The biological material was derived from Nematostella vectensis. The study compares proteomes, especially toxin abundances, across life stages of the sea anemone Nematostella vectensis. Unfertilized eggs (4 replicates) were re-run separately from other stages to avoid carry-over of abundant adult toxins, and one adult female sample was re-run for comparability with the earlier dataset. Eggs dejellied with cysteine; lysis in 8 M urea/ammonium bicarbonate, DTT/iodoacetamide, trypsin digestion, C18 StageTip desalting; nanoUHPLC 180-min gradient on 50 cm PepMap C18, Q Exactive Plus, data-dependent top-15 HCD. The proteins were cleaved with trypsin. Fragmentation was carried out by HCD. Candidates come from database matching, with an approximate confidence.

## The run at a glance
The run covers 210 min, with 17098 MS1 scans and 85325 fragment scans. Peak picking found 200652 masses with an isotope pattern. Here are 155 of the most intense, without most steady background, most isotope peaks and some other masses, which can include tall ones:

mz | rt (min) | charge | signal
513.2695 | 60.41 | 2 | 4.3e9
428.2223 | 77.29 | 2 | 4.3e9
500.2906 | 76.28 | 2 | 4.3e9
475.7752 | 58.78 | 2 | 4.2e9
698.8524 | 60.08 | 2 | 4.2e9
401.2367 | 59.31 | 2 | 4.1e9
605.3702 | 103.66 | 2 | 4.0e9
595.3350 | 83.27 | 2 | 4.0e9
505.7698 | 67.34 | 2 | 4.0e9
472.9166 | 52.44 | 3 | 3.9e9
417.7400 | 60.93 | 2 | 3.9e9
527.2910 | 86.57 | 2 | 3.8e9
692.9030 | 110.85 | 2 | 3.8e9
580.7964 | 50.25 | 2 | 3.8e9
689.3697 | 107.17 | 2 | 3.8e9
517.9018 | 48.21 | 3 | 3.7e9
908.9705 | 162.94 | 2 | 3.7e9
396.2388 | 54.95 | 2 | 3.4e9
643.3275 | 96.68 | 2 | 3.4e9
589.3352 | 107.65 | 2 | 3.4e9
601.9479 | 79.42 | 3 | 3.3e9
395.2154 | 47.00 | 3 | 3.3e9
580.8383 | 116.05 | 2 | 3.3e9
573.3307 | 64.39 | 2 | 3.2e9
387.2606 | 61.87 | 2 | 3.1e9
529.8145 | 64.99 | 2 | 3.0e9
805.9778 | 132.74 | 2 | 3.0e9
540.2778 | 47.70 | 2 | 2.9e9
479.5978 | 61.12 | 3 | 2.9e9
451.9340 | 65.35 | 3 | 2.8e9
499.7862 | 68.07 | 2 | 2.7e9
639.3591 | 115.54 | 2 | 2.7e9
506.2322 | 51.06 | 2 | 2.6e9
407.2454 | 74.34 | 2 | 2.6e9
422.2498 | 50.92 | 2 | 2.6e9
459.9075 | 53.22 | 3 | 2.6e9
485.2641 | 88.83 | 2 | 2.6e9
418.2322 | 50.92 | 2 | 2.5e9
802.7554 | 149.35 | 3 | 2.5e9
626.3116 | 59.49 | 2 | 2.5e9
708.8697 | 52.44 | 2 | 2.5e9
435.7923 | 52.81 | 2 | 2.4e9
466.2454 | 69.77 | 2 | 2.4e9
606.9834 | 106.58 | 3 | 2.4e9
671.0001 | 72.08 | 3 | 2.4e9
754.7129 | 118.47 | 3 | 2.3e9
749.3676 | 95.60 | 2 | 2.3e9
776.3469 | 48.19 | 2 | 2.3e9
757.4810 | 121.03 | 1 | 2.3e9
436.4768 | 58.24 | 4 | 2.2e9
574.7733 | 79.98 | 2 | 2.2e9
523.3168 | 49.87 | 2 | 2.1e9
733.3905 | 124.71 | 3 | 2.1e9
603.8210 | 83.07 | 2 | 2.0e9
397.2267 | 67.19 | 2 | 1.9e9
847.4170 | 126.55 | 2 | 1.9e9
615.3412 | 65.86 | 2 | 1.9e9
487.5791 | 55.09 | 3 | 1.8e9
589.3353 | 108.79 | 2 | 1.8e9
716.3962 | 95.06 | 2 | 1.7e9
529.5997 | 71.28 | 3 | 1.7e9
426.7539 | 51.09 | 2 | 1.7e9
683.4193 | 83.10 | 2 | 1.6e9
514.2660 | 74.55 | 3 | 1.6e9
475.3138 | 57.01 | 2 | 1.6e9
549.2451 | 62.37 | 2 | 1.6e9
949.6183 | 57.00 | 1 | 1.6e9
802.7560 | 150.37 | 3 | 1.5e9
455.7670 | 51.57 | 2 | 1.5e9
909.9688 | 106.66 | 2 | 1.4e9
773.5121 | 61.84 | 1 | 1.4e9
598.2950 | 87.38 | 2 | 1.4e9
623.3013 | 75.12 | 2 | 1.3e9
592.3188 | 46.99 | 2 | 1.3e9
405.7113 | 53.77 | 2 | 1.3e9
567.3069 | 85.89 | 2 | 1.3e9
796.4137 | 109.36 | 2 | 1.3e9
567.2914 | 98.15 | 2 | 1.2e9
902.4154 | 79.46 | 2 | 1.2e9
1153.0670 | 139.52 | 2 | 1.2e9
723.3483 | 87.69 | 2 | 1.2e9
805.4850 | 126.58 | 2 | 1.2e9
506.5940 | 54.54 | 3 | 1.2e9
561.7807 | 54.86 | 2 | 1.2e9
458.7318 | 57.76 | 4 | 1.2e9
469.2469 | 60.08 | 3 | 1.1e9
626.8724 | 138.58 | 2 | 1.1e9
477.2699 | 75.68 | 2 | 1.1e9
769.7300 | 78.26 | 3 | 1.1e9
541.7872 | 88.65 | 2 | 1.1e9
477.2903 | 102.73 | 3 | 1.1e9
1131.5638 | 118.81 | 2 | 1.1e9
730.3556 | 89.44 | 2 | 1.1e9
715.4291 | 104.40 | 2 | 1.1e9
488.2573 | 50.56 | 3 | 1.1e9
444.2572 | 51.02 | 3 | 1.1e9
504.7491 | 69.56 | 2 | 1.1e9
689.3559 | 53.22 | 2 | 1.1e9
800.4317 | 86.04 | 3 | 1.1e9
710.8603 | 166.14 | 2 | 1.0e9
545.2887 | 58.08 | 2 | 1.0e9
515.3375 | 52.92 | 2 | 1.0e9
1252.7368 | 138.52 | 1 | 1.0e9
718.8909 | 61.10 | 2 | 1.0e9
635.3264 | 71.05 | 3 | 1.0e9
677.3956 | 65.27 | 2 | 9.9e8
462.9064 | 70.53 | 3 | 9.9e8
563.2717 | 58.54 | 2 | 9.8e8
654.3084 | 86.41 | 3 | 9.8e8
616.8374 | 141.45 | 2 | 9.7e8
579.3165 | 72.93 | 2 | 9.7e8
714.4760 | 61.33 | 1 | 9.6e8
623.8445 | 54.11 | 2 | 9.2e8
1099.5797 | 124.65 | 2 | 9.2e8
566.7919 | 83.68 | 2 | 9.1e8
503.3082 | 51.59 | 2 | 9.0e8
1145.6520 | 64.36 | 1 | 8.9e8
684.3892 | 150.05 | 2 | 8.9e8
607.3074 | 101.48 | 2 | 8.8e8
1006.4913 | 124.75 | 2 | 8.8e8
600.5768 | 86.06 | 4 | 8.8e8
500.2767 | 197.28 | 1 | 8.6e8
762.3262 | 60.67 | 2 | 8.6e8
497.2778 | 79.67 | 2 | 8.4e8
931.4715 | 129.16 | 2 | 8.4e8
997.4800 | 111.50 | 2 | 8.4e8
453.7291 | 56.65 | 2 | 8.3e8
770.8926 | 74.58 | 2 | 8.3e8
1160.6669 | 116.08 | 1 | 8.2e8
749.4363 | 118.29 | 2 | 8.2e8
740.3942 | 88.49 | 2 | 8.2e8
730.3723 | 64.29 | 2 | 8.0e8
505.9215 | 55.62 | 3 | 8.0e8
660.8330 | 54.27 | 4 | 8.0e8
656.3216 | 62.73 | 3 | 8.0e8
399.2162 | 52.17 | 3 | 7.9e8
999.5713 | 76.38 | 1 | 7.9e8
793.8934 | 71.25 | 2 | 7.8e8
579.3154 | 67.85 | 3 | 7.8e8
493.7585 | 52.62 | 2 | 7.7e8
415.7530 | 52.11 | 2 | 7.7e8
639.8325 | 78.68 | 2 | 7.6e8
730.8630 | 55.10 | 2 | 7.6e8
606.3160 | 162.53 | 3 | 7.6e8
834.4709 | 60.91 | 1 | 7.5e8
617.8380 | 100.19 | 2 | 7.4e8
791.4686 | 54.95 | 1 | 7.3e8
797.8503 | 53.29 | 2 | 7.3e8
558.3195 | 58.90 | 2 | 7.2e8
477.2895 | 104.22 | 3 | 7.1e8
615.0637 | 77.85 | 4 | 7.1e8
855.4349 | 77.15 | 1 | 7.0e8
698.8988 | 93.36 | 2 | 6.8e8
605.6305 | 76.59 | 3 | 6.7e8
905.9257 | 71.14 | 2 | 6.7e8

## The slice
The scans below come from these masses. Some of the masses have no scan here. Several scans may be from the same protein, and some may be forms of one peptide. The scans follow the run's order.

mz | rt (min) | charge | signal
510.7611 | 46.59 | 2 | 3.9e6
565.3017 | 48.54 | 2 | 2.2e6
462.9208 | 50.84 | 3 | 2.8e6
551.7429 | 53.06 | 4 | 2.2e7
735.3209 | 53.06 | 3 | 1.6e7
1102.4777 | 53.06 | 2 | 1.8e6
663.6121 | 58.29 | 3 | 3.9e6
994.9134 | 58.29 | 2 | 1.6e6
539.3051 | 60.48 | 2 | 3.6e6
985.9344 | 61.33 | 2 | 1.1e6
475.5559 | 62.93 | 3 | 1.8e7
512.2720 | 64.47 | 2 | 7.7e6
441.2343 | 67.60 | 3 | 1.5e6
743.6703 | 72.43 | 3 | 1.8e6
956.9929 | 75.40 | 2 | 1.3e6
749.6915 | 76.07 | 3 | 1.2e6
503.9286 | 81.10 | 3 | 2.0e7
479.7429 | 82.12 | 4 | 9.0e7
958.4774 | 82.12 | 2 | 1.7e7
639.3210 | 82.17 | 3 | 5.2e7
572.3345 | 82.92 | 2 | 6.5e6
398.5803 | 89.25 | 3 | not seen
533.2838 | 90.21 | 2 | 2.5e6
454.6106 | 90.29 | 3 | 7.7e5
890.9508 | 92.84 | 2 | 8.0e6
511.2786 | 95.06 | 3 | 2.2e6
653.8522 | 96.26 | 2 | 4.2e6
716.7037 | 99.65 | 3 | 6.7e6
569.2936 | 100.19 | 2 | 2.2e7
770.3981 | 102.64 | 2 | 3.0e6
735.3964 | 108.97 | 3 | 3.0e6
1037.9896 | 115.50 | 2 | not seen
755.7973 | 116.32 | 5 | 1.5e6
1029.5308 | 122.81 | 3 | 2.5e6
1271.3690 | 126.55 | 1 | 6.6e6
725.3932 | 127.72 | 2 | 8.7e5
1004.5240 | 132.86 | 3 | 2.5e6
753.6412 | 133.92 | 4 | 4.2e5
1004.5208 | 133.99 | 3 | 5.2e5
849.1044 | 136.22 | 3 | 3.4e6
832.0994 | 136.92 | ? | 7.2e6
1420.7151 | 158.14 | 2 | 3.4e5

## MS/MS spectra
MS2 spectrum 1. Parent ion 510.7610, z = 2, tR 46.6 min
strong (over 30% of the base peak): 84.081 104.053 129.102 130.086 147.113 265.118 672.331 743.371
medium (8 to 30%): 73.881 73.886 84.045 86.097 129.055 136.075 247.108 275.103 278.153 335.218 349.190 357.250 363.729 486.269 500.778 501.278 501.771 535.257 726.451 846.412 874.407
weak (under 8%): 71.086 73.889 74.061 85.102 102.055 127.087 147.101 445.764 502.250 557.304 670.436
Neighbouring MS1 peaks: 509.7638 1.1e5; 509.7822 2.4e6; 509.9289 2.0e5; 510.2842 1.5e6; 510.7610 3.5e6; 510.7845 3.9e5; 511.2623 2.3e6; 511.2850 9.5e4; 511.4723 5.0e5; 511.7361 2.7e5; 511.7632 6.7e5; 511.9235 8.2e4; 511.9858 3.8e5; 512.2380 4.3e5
Ions assigned:
147.11: y1
278.15: y2
349.19: y3
557.30: b5
672.33: b6
743.37: b7
874.41: b8
129.10: y1-18
130.09: y1-17
846.41: a8
502.25: parent-17^2+
74.06: T immonium
84.08: K-17 immonium
86.10: L/I immonium
104.05: M immonium
Ranked matches: {"RLTADDAMK": "75%"}
Protein: Methionine synthase reductase (NEMVEDRAFT_v1g167483, A7S7T0), if the peptide is right

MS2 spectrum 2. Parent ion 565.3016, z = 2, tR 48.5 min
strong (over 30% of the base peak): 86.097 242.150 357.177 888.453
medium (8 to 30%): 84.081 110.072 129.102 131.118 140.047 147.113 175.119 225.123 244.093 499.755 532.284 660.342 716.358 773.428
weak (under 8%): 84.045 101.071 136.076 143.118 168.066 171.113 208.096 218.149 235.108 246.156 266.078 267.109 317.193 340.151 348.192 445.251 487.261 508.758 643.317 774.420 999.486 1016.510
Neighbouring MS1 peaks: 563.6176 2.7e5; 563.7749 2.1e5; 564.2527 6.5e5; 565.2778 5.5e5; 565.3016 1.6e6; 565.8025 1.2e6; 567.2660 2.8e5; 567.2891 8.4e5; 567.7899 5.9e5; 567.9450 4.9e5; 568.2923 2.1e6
Ions assigned:
175.12: y1
246.16: y2
317.19: y3
445.25: y4
532.28: y5
660.34: y6
773.43: y7
888.45: y8
1016.51: y9
508.76: y9^2+
242.15: b2
357.18: b3
643.32: y6-17
999.49: y9-17
499.76: y9-18^2+
225.12: b2-17
340.15: b3-17
244.09: internal-QD
84.05: Q-17 immonium
86.10: L/I immonium
101.07: Q immonium
Ranked matches: {"IQDIQSQAAR": "99%"}
Protein: Tudor domain-containing protein (NEMVEDRAFT_v1g246510, A7SP53)

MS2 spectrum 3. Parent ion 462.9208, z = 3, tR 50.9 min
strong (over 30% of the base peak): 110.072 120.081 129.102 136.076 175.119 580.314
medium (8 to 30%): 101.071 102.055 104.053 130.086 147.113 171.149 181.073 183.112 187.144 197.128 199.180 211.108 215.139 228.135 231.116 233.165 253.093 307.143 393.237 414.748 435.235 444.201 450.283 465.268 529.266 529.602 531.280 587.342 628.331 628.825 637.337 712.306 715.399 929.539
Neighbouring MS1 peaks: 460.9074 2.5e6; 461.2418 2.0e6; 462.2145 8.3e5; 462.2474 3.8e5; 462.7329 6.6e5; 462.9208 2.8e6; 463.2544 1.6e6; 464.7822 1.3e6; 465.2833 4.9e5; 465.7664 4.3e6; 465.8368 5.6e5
Ions assigned:
175.12: y1
450.28: y3
587.34: y4
715.40: y5
414.75: y6^2+
929.54: y7
465.27: y7^2+
580.31: y9^2+
637.34: y10^2+
228.14: b2
628.33: y10-18^2+
628.83: y10-17^2+
211.11: b2-17
187.14: internal-TL-28
197.13: internal-TL-18
215.14: internal-TL
101.07: Q immonium
102.06: E immonium
110.07: H immonium
120.08: F immonium
Ranked matches: {"LNTETLQHFKR": "99%"}
Protein: Clathrin/coatomer adaptor adaptin-like N-terminal domain-containing protein (NEMVEDRAFT_v1g102295, A7S2T7)

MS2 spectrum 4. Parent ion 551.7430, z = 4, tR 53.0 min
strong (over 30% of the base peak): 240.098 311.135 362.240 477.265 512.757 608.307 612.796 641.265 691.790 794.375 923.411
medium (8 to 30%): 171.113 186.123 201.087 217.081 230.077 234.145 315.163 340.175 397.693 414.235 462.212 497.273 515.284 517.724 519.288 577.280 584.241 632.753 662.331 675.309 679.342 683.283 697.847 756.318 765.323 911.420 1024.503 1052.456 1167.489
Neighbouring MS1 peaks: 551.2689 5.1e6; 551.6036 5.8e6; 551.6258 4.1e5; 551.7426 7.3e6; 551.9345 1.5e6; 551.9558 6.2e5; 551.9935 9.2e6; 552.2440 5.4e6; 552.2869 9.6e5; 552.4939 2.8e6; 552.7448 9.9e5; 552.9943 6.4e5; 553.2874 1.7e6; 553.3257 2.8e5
Ions assigned:
234.15: y2
362.24: y3
477.27: y4
608.31: y5
679.34: y6
340.18: y6^2+
794.38: y7
397.69: y7^2+
1052.46: y9
1167.49: y10
584.24: y10^2+
691.79: y12^2+
765.32: y13^2+
186.12: b2
315.16: b3
414.24: b4
515.28: b5
675.31: b6
923.41: b8
462.21: b8^2+
641.27: b11^2+
662.33: y6-17
517.72: y9-18^2+
683.28: y12-17^2+
756.32: y13-18^2+
497.27: b5-18
632.75: b11-17^2+
230.08: internal-ND
Ranked matches: {"GKEVTC[Carbamidomethyl]FTNDEEDAMDKSK": "99%"}
Protein: a variant or close relative of DJ-1/PfpI domain-containing protein (NEMVEDRAFT_v1g231045, A7SWG9)

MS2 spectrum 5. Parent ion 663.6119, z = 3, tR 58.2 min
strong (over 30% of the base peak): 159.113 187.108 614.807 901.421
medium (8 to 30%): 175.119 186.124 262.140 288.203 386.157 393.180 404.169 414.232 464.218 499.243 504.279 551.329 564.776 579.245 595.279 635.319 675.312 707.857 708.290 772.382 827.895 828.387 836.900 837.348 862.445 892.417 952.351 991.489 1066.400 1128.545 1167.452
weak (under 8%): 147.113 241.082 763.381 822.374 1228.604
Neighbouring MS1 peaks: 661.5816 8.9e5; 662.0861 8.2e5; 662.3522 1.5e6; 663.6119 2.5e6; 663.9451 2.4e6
Against scan 4, this peptide measures about 215.13 Da lighter. Recurring here: that scan's b2, b4 and b6. Moved by the same mass: scan 4's y3 to 147.11 (y1 here), y4 to 262.14 (y2 here), y5 to 393.18 (y3 here), y6 to 464.22 (y4 here), y7 to 579.25 (y5 here).
Ions assigned:
147.11: y1
262.14: y2
393.18: y3
464.22: y4
579.25: y5
708.29: y6
952.35: y8
1066.40: y9
1167.45: y10
186.12: b2
414.23: b4
675.31: b6
822.37: b7
Ranked matches: {"GKEVTC[Carbamidomethyl]FTNDEEDAMDK": "99%"}
Protein: a variant or close relative of DJ-1/PfpI domain-containing protein (NEMVEDRAFT_v1g231045, A7SWG9)

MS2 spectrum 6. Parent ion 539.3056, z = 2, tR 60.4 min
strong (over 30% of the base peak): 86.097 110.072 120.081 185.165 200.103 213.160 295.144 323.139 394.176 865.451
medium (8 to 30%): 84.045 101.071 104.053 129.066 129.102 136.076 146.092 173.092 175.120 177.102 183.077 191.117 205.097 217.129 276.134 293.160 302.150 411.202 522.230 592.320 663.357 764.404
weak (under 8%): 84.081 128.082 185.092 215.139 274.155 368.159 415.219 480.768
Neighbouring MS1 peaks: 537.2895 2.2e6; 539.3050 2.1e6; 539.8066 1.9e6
Ions assigned:
175.12: y1
592.32: y5
663.36: y6
764.40: y7
865.45: y8
213.16: b2
480.77: y9-18^2+
185.17: a2
86.10: L/I immonium
120.08: F immonium
Ranked matches: {"VLTTAGNFVR": "99%"}
Protein: Clathrin/coatomer adaptor adaptin-like N-terminal domain-containing protein (NEMVEDRAFT_v1g102295, A7S2T7)

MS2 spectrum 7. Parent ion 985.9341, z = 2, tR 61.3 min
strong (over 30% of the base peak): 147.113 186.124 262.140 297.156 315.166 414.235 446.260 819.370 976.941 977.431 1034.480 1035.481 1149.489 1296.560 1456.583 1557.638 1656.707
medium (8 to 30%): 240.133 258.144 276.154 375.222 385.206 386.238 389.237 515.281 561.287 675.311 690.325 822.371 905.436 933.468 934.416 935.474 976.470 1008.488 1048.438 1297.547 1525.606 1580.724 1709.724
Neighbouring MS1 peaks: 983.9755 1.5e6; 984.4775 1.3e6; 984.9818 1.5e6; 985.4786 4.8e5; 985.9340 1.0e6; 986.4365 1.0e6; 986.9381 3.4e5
Ions assigned:
147.11: y1
262.14: y2
375.22: y3
446.26: y4
561.29: y5
690.33: y6
819.37: y7
1048.44: y9
1149.49: y10
1296.56: y11
1456.58: y12
1557.64: y13
1656.71: y14
186.12: b2
315.17: b3
414.24: b4
515.28: b5
675.31: b6
822.37: b7
1525.61: b13
1709.72: b15
297.16: b3-18
386.24: a4
976.94: parent-18^2+
977.43: parent-17^2+
240.13: internal-KE-18
258.14: internal-KE
Ranked matches: {"GKEVTC[Carbamidomethyl]FTNDEEDAIDK": "99%"}
Protein: DJ-1/PfpI domain-containing protein (NEMVEDRAFT_v1g231045, A7SWG9)

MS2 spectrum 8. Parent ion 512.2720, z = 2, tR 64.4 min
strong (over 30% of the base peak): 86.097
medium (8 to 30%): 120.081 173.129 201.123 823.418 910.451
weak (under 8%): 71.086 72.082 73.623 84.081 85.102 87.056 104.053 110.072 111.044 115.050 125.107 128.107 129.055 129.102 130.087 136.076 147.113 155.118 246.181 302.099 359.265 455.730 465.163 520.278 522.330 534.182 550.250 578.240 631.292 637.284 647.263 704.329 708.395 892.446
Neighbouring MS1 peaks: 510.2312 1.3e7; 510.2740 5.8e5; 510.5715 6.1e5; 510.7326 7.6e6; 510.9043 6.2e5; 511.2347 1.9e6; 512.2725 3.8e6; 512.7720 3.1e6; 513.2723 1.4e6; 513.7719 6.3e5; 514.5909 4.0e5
Ions assigned:
147.11: y1
246.18: y2
359.27: y3
522.33: y4
708.40: y6
823.42: y7
910.45: y8
455.73: y8^2+
201.12: b2
129.10: y1-18
130.09: y1-17
892.45: y8-18
647.26: b6-18
173.13: a2
302.10: internal-N[Deamidated]GE
465.16: internal-N[Deamidated]GEY
72.08: V immonium
84.08: K-17 immonium
86.10: L/I immonium
136.08: Y immonium
Ranked matches: {"LSN[Deamidated]GEYLVK": "99%"}
Protein: DJ-1/PfpI domain-containing protein (NEMVEDRAFT_v1g231045, A7SWG9)

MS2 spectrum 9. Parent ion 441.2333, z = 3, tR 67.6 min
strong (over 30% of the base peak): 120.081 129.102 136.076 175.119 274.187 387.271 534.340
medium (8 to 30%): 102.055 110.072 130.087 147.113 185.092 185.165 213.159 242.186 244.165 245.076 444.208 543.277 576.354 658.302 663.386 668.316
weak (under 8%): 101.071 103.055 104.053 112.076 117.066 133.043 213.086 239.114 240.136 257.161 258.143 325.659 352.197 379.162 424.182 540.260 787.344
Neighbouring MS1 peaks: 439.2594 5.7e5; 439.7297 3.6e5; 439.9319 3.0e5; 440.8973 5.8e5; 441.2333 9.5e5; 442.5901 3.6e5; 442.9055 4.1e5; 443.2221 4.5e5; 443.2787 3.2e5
Ions assigned:
175.12: y1
274.19: y2
387.27: y3
534.34: y4
663.39: y5
258.14: b2
444.21: b4
543.28: b5
658.30: b6
787.34: b7
257.16: y2-17
240.14: b2-18
185.17: internal-LV-28
213.16: internal-LV
245.08: internal-DE
102.06: E immonium
120.08: F immonium
Ranked matches: {"KEGEVDEFLVR isolated at M+1": "99%"}
Protein: Tudor domain-containing protein (NEMVEDRAFT_v1g246510, A7SP53)

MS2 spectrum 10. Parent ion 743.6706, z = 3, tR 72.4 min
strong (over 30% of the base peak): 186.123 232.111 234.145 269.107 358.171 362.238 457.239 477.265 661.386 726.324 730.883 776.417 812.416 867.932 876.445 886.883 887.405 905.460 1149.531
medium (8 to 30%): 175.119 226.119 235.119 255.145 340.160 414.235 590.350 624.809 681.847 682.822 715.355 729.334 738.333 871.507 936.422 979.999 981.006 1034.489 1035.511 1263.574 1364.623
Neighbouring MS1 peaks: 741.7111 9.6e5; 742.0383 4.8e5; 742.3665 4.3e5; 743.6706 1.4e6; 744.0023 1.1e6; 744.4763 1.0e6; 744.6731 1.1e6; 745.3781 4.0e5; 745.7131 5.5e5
Ions assigned:
234.15: y2
362.24: y3
477.27: y4
590.35: y5
661.39: y6
776.42: y7
905.46: y8
1034.49: y9
1149.53: y10
1263.57: y11
1364.62: y12
682.82: y12^2+
886.88: y15^2+
936.42: y16^2+
358.17: b3
457.24: b4
340.16: b3-18
Ranked matches: {"[Carbamyl]-GKEVTC[Carbamidomethyl]FTNDEEDAIDKSK": "75%"}
Protein: DJ-1/PfpI domain-containing protein (NEMVEDRAFT_v1g231045, A7SWG9), if the peptide is right

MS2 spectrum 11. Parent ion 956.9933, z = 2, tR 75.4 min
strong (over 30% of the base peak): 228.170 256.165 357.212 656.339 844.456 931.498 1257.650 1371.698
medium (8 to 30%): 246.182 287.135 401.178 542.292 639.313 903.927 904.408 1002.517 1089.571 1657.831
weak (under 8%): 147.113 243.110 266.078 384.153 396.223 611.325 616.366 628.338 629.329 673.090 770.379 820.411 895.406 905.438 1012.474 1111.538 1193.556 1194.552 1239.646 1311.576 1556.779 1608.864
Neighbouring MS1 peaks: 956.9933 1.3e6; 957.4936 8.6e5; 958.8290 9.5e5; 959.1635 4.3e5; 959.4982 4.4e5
Ions assigned:
147.11: y1
246.18: y2
616.37: y6
844.46: y8
931.50: y9
1002.52: y10
1089.57: y11
1257.65: y13
629.33: y13^2+
1371.70: y14
1556.78: y16
1657.83: y17
256.17: b2
357.21: b3
542.29: b5
656.34: b6
1239.65: y13-18
770.38: y16-17^2+
820.41: y17-18^2+
396.22: b4-18
639.31: b6-17
228.17: a2
628.34: a6
243.11: internal-QN
287.14: internal-TGQ
401.18: internal-TGQN
Ranked matches: {"[Carbamidomethyl]-VVTGQNPASASPMGEAIVK": "70%"}
Protein: DJ-1/PfpI domain-containing protein (NEMVEDRAFT_v1g231045, A7SWG9), if the peptide is right

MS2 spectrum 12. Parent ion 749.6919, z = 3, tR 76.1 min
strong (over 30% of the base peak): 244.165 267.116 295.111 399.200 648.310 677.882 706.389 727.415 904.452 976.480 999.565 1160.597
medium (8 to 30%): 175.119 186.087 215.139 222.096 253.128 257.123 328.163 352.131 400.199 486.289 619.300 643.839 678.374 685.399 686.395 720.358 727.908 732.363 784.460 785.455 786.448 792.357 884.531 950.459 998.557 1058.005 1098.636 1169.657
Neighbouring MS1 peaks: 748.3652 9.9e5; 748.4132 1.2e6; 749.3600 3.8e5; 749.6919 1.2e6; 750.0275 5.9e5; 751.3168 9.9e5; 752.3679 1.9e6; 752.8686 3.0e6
Ions assigned:
619.30: y5
720.36: y6
950.46: y8
1160.60: y10
904.45: y17^2+
976.48: y19^2+
1058.01: y20^2+
295.11: b2
352.13: b3
267.12: a2
Ranked matches: {"MYGSPGEGGHLPLMVTSQQEK isolated at M+1": "90%"}
Protein: Tudor domain-containing protein (NEMVEDRAFT_v1g246510, A7SP53)

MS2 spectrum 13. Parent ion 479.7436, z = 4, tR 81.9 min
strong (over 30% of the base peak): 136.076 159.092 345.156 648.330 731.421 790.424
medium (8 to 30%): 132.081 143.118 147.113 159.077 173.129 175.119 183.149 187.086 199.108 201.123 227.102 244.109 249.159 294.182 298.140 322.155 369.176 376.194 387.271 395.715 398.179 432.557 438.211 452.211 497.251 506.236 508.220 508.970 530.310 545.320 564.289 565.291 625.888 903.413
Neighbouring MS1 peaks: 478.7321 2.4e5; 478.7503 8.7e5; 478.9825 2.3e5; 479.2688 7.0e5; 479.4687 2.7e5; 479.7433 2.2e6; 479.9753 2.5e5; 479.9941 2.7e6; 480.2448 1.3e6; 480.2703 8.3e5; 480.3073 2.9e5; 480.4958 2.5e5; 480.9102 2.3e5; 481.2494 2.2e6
Ions assigned:
147.11: y1
294.18: y2
530.31: y4
790.42: y6
395.72: y6^2+
648.33: y11^2+
432.56: y11^3+
159.08: b2
345.16: b3
508.22: b4
199.11: internal-PE-28
227.10: internal-PE
244.11: internal-GW
298.14: internal-PEA
369.18: internal-PEAA
497.25: internal-PYHV
506.24: internal-PEAAH
136.08: Y immonium
159.09: W immonium
Ranked matches: {"TGWYLPEAAHPYHVFK": "99%"}
Protein: DJ-1/PfpI domain-containing protein (NEMVEDRAFT_v1g231045, A7SWG9)

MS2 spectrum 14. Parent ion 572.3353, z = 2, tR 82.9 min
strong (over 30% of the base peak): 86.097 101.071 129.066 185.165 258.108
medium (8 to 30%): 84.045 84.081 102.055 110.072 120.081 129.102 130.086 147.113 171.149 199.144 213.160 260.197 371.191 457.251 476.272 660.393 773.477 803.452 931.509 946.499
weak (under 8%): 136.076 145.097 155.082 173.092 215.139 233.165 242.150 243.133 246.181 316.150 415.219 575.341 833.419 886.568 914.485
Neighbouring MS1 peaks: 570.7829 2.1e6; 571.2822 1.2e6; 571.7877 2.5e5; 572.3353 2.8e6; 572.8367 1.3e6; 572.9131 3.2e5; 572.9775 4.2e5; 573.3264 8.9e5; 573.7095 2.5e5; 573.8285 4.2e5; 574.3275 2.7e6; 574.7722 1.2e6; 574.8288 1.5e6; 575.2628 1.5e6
Ions assigned:
147.11: y1
246.18: y2
660.39: y6
773.48: y7
886.57: y8
129.07: b2
258.11: b3
371.19: b4
129.10: y1-18
130.09: y1-17
101.07: a2
171.15: internal-VV-28
199.14: internal-VV
215.14: internal-EL-28
243.13: internal-EL
316.15: internal-SVE
415.22: internal-SVEV
84.05: E-18 immonium
84.08: K-17 immonium
86.10: L/I immonium
102.06: E immonium
Ranked matches: {"GAELLSVEVVK": "99%"}
Protein: Tudor domain-containing protein (NEMVEDRAFT_v1g246510, A7SP53)

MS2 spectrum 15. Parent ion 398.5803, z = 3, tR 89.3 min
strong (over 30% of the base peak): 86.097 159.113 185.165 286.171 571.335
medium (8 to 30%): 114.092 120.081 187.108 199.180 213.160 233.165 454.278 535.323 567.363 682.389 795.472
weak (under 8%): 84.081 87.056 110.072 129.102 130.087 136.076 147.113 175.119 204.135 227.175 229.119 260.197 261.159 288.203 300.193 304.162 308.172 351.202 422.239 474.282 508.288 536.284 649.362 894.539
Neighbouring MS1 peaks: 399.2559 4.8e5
Ions assigned:
147.11: y1
260.20: y2
454.28: y4
567.36: y5
682.39: y6
795.47: y7
894.54: y8
187.11: b2
300.19: b3
129.10: y1-18
130.09: y1-17
159.11: a2
185.17: internal-VL-28
213.16: internal-VL
229.12: internal-LD
308.17: internal-LGH
84.08: K-17 immonium
86.10: L/I immonium
110.07: H immonium
Ranked matches: {"SVLVLDLGHLK": "99%"}
Protein: Tudor domain-containing protein (NEMVEDRAFT_v1g246510, A7SP53)

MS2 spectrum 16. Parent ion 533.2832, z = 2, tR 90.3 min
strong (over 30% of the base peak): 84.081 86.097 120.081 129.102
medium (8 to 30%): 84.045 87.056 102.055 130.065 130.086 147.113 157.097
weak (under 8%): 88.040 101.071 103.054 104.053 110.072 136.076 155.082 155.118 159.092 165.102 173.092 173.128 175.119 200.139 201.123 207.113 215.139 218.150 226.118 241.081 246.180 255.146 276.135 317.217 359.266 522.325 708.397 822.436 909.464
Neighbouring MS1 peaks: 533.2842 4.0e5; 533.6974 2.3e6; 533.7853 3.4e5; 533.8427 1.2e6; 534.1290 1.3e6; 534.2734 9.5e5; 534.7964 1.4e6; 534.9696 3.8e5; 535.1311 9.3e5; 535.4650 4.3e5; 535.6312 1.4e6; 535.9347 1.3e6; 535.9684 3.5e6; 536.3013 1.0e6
Against scan 8, this peptide measures about 42.02 Da heavier. The peaks in common include scan 8's y1, y2, y3, y4 and y6.
Ions assigned:
147.11: y1
246.18: y2
359.27: y3
522.33: y4
708.40: y6
822.44: y7
909.46: y8
157.10: b1
130.09: y1-17
226.12: b2-18
129.10: a1
84.05: E-18 immonium
84.08: K-17 immonium
86.10: L/I immonium
87.06: N immonium
102.06: E immonium
136.08: Y immonium
Ranked matches: {"[Carbamyl]-LSNGEYLVK": "90%"}
Protein: DJ-1/PfpI domain-containing protein (NEMVEDRAFT_v1g231045, A7SWG9)

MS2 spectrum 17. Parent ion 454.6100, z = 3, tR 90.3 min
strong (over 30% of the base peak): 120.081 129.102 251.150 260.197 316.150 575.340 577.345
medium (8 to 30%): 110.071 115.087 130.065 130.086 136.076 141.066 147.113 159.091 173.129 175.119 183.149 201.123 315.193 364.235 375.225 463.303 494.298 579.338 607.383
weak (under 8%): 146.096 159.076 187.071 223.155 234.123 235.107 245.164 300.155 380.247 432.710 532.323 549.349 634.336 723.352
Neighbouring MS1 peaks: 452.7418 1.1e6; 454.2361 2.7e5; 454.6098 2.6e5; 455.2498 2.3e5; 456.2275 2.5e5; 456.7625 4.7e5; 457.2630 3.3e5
Ions assigned:
147.11: y1
260.20: y2
375.23: y3
575.34: y5
251.15: b2
364.24: b3
463.30: b4
577.35: b5
494.30: b9^2+
129.10: y1-18
130.09: y1-17
223.16: a2
549.35: a5
173.13: internal-IS-28
201.12: internal-IS
316.15: internal-SID
110.07: H immonium
Ranked matches: {"LHIVNPISIDLK": "99%"}
Protein: Tudor domain-containing protein (NEMVEDRAFT_v1g246510, A7SP53)

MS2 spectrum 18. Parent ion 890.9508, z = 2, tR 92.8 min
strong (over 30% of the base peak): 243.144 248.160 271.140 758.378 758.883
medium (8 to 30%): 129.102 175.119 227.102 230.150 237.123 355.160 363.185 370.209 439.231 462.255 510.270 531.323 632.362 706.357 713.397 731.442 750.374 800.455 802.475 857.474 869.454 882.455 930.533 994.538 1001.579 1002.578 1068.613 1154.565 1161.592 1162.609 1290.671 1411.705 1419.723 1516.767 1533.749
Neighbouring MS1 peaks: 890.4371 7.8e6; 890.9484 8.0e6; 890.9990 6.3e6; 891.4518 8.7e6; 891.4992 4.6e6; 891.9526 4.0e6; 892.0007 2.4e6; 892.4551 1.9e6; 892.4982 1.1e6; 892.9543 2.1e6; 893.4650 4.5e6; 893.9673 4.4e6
Ions assigned:
248.16: y2
363.19: y3
462.26: y4
632.36: y6
800.46: y8
857.47: y9
994.54: y10
1154.57: y11
1411.71: y14
706.36: y14^2+
271.14: b3
370.21: b4
1533.75: b16
129.10: y1-18
230.15: y2-18
439.23: b5-18
510.27: b6-18
758.38: b16-18^2+
243.14: a3
Ranked matches: {"[Carbamyl]-GGIVSAVC[Carbamidomethyl]HGPAGIVDTK": "85%"}
Protein: DJ-1/PfpI domain-containing protein (NEMVEDRAFT_v1g231045, A7SWG9)

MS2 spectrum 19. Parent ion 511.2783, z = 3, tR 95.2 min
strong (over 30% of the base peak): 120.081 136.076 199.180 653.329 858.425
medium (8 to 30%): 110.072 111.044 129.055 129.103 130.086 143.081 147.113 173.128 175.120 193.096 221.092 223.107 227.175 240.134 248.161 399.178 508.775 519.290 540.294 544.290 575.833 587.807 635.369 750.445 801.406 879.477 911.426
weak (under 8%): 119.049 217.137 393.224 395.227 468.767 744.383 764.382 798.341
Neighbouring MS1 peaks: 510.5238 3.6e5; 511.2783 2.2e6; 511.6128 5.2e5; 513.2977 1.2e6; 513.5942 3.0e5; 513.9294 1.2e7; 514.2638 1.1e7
Ions assigned:
147.11: y1
248.16: y2
395.23: y3
750.45: y6
879.48: y7
508.78: y8^2+
544.29: y9^2+
587.81: y10^2+
653.33: y11^2+
227.18: b2
129.10: y1-18
130.09: y1-17
764.38: b7-18
199.18: a2
110.07: H immonium
120.08: F immonium
Ranked matches: {"LIMSAHELELFTK": "99%"}
Protein: Tudor domain-containing protein (NEMVEDRAFT_v1g246510, A7SP53)

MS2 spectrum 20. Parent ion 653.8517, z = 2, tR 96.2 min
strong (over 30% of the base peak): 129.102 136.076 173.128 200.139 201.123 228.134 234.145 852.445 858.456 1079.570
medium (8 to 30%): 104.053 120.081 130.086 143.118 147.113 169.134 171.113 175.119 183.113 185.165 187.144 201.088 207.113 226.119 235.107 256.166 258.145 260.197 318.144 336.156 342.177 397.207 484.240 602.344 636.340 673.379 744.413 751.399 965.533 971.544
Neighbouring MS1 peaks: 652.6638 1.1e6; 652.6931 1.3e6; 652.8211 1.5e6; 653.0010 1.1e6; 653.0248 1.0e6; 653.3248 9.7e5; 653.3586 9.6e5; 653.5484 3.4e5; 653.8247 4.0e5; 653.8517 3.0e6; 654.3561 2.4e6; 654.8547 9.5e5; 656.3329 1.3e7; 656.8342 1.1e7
Ions assigned:
147.11: y1
260.20: y2
751.40: y7
852.45: y8
965.53: y9
1079.57: y10
228.13: b2
342.18: b3
129.10: y1-18
130.09: y1-17
200.14: a2
120.08: F immonium
Ranked matches: {"NLNITSAAFDLK": "99%"}
Protein: Tudor domain-containing protein (NEMVEDRAFT_v1g246510, A7SP53)

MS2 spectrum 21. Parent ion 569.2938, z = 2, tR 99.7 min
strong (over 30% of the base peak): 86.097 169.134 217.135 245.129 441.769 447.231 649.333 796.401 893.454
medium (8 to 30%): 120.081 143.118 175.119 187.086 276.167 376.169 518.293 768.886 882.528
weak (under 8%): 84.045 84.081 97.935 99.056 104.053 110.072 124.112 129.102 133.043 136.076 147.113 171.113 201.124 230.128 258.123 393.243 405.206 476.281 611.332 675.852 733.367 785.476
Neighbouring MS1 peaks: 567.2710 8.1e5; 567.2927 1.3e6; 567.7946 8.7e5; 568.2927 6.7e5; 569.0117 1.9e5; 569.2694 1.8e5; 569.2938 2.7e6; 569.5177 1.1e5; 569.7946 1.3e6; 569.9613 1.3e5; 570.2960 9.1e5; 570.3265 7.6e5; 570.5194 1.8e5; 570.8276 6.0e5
Ions assigned:
175.12: y1
276.17: y2
405.21: y3
518.29: y4
649.33: y5
796.40: y6
893.45: y7
447.23: y7^2+
245.13: b2
217.14: a2
376.17: internal-MPF
84.05: E-18 immonium
86.10: L/I immonium
104.05: M immonium
120.08: F immonium
Ranked matches: {"LMPFMLETR": "99%"}
Protein: DJ-1/PfpI domain-containing protein (NEMVEDRAFT_v1g231045, A7SWG9)

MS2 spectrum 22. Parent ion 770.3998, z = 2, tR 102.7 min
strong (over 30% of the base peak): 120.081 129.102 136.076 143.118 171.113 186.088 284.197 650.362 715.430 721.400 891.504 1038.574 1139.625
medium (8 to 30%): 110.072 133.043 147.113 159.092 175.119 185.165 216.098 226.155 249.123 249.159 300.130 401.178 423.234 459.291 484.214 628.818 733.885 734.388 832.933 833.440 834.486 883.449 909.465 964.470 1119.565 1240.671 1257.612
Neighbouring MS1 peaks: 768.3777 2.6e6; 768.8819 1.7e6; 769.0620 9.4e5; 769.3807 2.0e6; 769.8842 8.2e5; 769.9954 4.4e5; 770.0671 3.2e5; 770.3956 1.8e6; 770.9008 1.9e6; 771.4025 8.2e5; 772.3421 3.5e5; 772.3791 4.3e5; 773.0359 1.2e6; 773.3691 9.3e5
Ions assigned:
175.12: y1
423.23: y3
650.36: y6
721.40: y7
834.49: y8
891.50: y9
1038.57: y10
1139.63: y11
1240.67: y12
186.09: b2
300.13: b3
401.18: b4
484.21: b5-18
143.12: internal-GL-28
171.11: internal-GL
216.10: internal-NT
249.12: internal-TF
120.08: F immonium
Ranked matches: {"ANNTTFGLAGGIFTR": "99%"}
Protein: Aldehyde dehydrogenase domain-containing protein (NEMVEDRAFT_v1g192075, A7SPJ4)

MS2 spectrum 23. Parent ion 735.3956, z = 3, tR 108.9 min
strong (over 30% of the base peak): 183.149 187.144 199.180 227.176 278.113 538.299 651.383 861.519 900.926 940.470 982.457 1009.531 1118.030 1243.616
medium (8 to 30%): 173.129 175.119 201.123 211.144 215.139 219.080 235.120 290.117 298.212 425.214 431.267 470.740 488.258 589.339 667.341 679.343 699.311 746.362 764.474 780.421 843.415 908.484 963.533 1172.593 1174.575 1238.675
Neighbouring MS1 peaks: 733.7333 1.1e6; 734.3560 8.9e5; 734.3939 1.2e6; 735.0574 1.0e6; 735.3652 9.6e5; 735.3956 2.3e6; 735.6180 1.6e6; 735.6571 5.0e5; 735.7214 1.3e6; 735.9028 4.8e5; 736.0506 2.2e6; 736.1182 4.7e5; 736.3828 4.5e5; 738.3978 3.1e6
Ions assigned:
175.12: y1
425.21: y3
538.30: y4
651.38: y5
764.47: y6
861.52: y7
431.27: y7^2+
1238.68: y10
201.12: b2
173.13: a2
699.31: internal-PHSVYD
Ranked matches: {"VTC[Carbamidomethyl]IAPHSVYDVPLILSYR isolated at M+1": "90%"}
Protein: Tudor domain-containing protein (NEMVEDRAFT_v1g246510, A7SP53)

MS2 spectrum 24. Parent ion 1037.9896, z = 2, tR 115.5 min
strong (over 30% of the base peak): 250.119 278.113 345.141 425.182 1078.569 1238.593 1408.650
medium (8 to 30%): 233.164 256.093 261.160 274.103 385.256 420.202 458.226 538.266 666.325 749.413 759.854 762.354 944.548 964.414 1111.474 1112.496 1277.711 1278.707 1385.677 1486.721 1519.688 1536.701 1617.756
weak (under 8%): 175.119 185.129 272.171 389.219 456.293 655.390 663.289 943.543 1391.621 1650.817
Ions assigned:
175.12: y1
385.26: y3
456.29: y4
655.39: y7
1078.57: y10
1238.59: y11
1385.68: y12
1486.72: y13
1617.76: y14
274.10: b3
345.14: b4
458.23: b5
256.09: b3-18
Ranked matches: {"DSAAIMTFC[Carbamidomethyl]PYYAGAAPIR": "99%"}
Protein: Tudor domain-containing protein (NEMVEDRAFT_v1g246510, A7SP53)

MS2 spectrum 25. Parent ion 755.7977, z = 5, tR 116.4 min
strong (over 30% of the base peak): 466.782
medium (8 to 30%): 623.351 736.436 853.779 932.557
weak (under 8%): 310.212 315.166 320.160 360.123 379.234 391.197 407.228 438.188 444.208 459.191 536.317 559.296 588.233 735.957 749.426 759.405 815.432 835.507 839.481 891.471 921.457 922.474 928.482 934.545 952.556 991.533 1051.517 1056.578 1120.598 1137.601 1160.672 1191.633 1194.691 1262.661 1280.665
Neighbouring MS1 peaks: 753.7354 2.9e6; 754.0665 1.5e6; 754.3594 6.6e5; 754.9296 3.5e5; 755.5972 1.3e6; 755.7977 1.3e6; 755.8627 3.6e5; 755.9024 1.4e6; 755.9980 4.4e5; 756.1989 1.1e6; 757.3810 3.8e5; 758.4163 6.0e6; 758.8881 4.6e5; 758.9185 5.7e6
Ions assigned:
1137.60: y19^2+
815.43: y21^3+
853.78: y22^3+
891.47: y23^3+
391.20: b3
Ranked matches: {"NLYSEPVVAQIDGLYLLVRPNTGIHYNAEKEEK isolated at M+2": "55%"}
Protein: Tudor domain-containing protein (NEMVEDRAFT_v1g246510, A7SP53), if the peptide is right

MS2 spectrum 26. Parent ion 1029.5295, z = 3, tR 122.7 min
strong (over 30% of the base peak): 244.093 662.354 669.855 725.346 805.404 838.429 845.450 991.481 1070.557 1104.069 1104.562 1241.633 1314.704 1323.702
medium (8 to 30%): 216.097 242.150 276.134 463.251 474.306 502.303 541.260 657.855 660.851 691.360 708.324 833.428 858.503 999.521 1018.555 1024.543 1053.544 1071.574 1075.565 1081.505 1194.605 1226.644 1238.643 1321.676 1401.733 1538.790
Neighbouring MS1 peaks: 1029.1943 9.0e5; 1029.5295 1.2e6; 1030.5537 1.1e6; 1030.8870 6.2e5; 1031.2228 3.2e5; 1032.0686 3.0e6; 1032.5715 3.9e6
Ions assigned:
463.25: y4
691.36: y6
805.40: y7
991.48: y8
1104.56: y9
1314.70: y11
657.86: y11^2+
1401.73: y12
242.15: b3
502.30: b5
1238.64: b12
474.31: a5
Ranked matches: {"AGLFLKPSGFGYNETTSPLLWNDLSQTK isolated at M+2": "85%"}
Protein: Tudor domain-containing protein (NEMVEDRAFT_v1g246510, A7SP53)

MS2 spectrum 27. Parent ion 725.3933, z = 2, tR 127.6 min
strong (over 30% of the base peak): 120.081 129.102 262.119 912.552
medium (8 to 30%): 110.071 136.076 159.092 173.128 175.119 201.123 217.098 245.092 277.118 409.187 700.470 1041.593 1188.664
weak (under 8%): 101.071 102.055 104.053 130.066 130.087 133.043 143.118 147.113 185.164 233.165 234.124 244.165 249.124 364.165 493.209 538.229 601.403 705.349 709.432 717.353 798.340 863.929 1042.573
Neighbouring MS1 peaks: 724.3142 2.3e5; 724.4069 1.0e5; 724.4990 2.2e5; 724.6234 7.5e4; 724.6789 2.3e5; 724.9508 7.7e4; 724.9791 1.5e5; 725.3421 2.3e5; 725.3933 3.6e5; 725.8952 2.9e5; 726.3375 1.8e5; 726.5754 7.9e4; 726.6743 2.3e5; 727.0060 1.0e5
Ions assigned:
175.12: y1
601.40: y5
700.47: y6
912.55: y8
1041.59: y9
1188.66: y10
262.12: b2
409.19: b3
538.23: b4
245.09: b2-17
234.12: a2
173.13: internal-SI-28
201.12: internal-SI
249.12: internal-FE-28
277.12: internal-FE
102.06: E immonium
120.08: F immonium
Ranked matches: {"FNFEPDVSILLR": "99%"}
Protein: Tudor domain-containing protein (NEMVEDRAFT_v1g246510, A7SP53)

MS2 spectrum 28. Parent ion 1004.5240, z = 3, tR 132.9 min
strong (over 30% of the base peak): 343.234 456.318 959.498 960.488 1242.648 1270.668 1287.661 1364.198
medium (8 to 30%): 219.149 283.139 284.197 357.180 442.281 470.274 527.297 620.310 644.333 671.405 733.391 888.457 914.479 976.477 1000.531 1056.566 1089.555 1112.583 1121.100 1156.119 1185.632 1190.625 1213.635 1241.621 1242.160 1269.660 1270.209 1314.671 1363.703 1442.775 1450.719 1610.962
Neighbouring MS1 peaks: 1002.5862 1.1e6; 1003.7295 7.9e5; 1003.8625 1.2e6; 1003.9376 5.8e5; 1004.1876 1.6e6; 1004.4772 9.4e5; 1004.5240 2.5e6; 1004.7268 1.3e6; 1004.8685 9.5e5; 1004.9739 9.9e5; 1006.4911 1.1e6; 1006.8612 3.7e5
Ions assigned:
343.23: y3
456.32: y4
914.48: y8
1185.63: y11
1314.67: y12
1442.78: y13
1056.57: y19^2+
1156.12: y21^2+
1213.64: y22^2+
1242.16: y23^2+
1270.67: y24^2+
1363.70: y25^2+
284.20: b3
470.27: b4
527.30: b5
442.28: a4
1364.20: y25^2+ M+1
Ranked matches: {"LGIWGGDAQLENLSLKESALDDLDLPVK isolated at M+2": "80%", "LGIWGGDAQLEN[Deamidated]LSLKESALDDLDLPVK isolated at M+1": "5%"}
Protein: Tudor domain-containing protein (NEMVEDRAFT_v1g246510, A7SP53)

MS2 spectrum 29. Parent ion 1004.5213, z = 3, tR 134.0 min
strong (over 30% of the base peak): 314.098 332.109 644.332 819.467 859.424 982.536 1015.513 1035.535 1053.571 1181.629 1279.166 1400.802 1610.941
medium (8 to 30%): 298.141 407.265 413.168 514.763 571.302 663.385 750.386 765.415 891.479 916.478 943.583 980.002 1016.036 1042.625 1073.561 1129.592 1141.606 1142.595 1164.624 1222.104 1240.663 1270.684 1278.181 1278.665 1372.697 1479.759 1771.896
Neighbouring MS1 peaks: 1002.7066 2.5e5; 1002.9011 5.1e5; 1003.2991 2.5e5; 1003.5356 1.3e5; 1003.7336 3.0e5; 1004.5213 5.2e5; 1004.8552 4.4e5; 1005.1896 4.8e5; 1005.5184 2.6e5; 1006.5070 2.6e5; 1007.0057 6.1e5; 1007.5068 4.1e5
Ions assigned:
407.27: y3
663.39: y5
819.47: y7
982.54: y8
1053.57: y9
1181.63: y10
1771.90: y16
332.11: b3
514.76: b9^2+
1141.61: b10
571.30: b10^2+
1240.66: b11
859.42: b16^2+
980.00: b18^2+
1015.51: b19^2+
1164.62: y10-17
1479.76: y13-17
314.10: b3-18
413.17: b4-18
Ranked matches: {"DDTVPHLIHLVSTSSDLQAYGVQQLFK": "90%"}
Protein: Clathrin/coatomer adaptor adaptin-like N-terminal domain-containing protein (NEMVEDRAFT_v1g102295, A7S2T7)

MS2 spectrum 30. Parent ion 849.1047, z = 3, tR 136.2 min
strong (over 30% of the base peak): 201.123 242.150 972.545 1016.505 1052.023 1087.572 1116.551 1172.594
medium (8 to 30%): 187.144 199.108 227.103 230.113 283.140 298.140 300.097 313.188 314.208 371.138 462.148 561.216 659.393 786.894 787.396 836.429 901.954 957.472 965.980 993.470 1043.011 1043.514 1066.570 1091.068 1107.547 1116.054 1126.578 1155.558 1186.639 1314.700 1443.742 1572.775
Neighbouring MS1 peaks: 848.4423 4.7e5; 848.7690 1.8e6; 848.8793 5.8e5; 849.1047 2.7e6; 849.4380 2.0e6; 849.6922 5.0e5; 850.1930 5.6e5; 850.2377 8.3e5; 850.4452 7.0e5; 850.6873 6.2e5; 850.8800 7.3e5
Ions assigned: nothing assigned
Ranked matches: no peptide assigned

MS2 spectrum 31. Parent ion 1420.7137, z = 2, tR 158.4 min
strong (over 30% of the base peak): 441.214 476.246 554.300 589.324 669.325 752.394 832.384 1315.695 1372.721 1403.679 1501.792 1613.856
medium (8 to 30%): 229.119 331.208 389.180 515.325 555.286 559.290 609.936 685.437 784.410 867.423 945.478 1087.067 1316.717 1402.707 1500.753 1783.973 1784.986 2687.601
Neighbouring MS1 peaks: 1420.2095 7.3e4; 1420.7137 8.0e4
Ions assigned:
331.21: y3
515.33: y5
685.44: y7
1315.70: y13
1372.72: y14
1500.75: y15
1613.86: y16
1783.97: y18
1087.07: y21^2+
229.12: b2
1784.99: y18 M+1
Ranked matches: {"DLFYEPYQ[Deamidated]GLIQGPGEFAEGLALGVR": "70%", "DLFYEPYQGLIQGPGEFAEGLALGVR isolated at M+1": "20%"}
Protein: Tudor domain-containing protein (NEMVEDRAFT_v1g246510, A7SP53)

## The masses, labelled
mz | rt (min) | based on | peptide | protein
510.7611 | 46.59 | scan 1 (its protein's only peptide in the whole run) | RLTADDAMK (uncertain) | Methionine synthase reductase (A7S7T0), if the peptide is right (rests on one peptide)
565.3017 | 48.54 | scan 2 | IQDIQSQAAR | Tudor domain-containing protein (A7SP53)
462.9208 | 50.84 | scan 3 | LNTETLQHFKR | Clathrin/coatomer adaptor adaptin-like N-terminal domain-containing protein (A7S2T7)
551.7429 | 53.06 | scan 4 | GKEVTC[Carbamidomethyl]FTNDEEDAMDKSK | a variant or close relative of DJ-1/PfpI domain-containing protein (A7SWG9)
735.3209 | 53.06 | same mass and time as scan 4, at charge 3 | GKEVTC[Carbamidomethyl]FTNDEEDAMDKSK | a variant or close relative of DJ-1/PfpI domain-containing protein (A7SWG9)
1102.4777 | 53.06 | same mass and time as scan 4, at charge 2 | GKEVTC[Carbamidomethyl]FTNDEEDAMDKSK | a variant or close relative of DJ-1/PfpI domain-containing protein (A7SWG9)
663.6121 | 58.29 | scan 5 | GKEVTC[Carbamidomethyl]FTNDEEDAMDK | a variant or close relative of DJ-1/PfpI domain-containing protein (A7SWG9)
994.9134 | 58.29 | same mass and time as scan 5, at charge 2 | GKEVTC[Carbamidomethyl]FTNDEEDAMDK | a variant or close relative of DJ-1/PfpI domain-containing protein (A7SWG9)
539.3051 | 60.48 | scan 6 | VLTTAGNFVR | Clathrin/coatomer adaptor adaptin-like N-terminal domain-containing protein (A7S2T7)
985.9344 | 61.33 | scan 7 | GKEVTC[Carbamidomethyl]FTNDEEDAIDK | DJ-1/PfpI domain-containing protein (A7SWG9)
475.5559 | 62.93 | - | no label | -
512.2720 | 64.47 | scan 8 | LSN[Deamidated]GEYLVK | DJ-1/PfpI domain-containing protein (A7SWG9)
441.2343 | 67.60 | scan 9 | KEGEVDEFLVR isolated at M+1 | Tudor domain-containing protein (A7SP53)
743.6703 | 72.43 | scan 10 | [Carbamyl]-GKEVTC[Carbamidomethyl]FTNDEEDAIDKSK (uncertain) | DJ-1/PfpI domain-containing protein (A7SWG9), if the peptide is right
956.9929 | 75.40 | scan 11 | [Carbamidomethyl]-VVTGQNPASASPMGEAIVK (uncertain) | DJ-1/PfpI domain-containing protein (A7SWG9), if the peptide is right
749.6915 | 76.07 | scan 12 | MYGSPGEGGHLPLMVTSQQEK isolated at M+1 | Tudor domain-containing protein (A7SP53)
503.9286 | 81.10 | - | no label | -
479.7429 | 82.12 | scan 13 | TGWYLPEAAHPYHVFK | DJ-1/PfpI domain-containing protein (A7SWG9)
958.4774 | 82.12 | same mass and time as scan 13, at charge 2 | TGWYLPEAAHPYHVFK | DJ-1/PfpI domain-containing protein (A7SWG9)
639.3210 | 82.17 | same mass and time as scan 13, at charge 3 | TGWYLPEAAHPYHVFK | DJ-1/PfpI domain-containing protein (A7SWG9)
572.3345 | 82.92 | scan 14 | GAELLSVEVVK | Tudor domain-containing protein (A7SP53)
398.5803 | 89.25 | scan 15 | SVLVLDLGHLK | Tudor domain-containing protein (A7SP53)
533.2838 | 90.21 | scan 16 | [Carbamyl]-LSNGEYLVK | DJ-1/PfpI domain-containing protein (A7SWG9)
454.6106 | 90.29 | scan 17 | LHIVNPISIDLK | Tudor domain-containing protein (A7SP53)
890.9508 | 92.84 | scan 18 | [Carbamyl]-GGIVSAVC[Carbamidomethyl]HGPAGIVDTK | DJ-1/PfpI domain-containing protein (A7SWG9)
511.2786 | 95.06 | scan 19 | LIMSAHELELFTK | Tudor domain-containing protein (A7SP53)
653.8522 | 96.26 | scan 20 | NLNITSAAFDLK | Tudor domain-containing protein (A7SP53)
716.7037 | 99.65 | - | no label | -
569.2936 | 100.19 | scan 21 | LMPFMLETR | DJ-1/PfpI domain-containing protein (A7SWG9)
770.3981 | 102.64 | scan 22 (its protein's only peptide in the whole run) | ANNTTFGLAGGIFTR | Aldehyde dehydrogenase domain-containing protein (A7SPJ4) (rests on one peptide)
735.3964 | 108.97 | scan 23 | VTC[Carbamidomethyl]IAPHSVYDVPLILSYR isolated at M+1 | Tudor domain-containing protein (A7SP53)
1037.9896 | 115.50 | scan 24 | DSAAIMTFC[Carbamidomethyl]PYYAGAAPIR | Tudor domain-containing protein (A7SP53)
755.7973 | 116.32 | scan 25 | NLYSEPVVAQIDGLYLLVRPNTGIHYNAEKEEK isolated at M+2 (uncertain) | Tudor domain-containing protein (A7SP53), if the peptide is right
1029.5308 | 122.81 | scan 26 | AGLFLKPSGFGYNETTSPLLWNDLSQTK isolated at M+2 | Tudor domain-containing protein (A7SP53)
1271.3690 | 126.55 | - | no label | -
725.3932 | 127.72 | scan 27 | FNFEPDVSILLR | Tudor domain-containing protein (A7SP53)
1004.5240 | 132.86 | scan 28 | LGIWGGDAQLENLSLKESALDDLDLPVK isolated at M+2 (uncertain) | Tudor domain-containing protein (A7SP53)
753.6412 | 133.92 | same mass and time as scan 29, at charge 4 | DDTVPHLIHLVSTSSDLQAYGVQQLFK | Clathrin/coatomer adaptor adaptin-like N-terminal domain-containing protein (A7S2T7)
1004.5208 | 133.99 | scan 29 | DDTVPHLIHLVSTSSDLQAYGVQQLFK | Clathrin/coatomer adaptor adaptin-like N-terminal domain-containing protein (A7S2T7)
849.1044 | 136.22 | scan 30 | no label | -
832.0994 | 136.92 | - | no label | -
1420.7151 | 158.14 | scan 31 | DLFYEPYQ[Deamidated]GLIQGPGEFAEGLALGVR (uncertain) | Tudor domain-containing protein (A7SP53)

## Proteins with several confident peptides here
- Scans 2, 9, 12, 14, 15, 17, 19, 20, 23, 24, 26, 27, 28 and 31: 14 peptides of Tudor domain-containing protein (NEMVEDRAFT_v1g246510, A7SP53). These scans cover residues 29-56, 591-611, 723-733, 791-802, 1022-1032, 1188-1197, 1585-1596, 1899-1909, 2386-2432, 2759-2770, 2786-2804, 3037-3049 and 3299-3324 of its 3755 residues. Scan 25 may belong here too.
- Scans 3, 6 and 29: 3 peptides of Clathrin/coatomer adaptor adaptin-like N-terminal domain-containing protein (NEMVEDRAFT_v1g102295, A7S2T7). These scans cover residues 204-214 and 425-461 of its 617 residues.
- Scans 4, 5, 7, 8, 13, 16, 18 and 21: 7 peptides of DJ-1/PfpI domain-containing protein (NEMVEDRAFT_v1g231045, A7SWG9) or of its close relatives. Scans 10 and 11 may belong here too.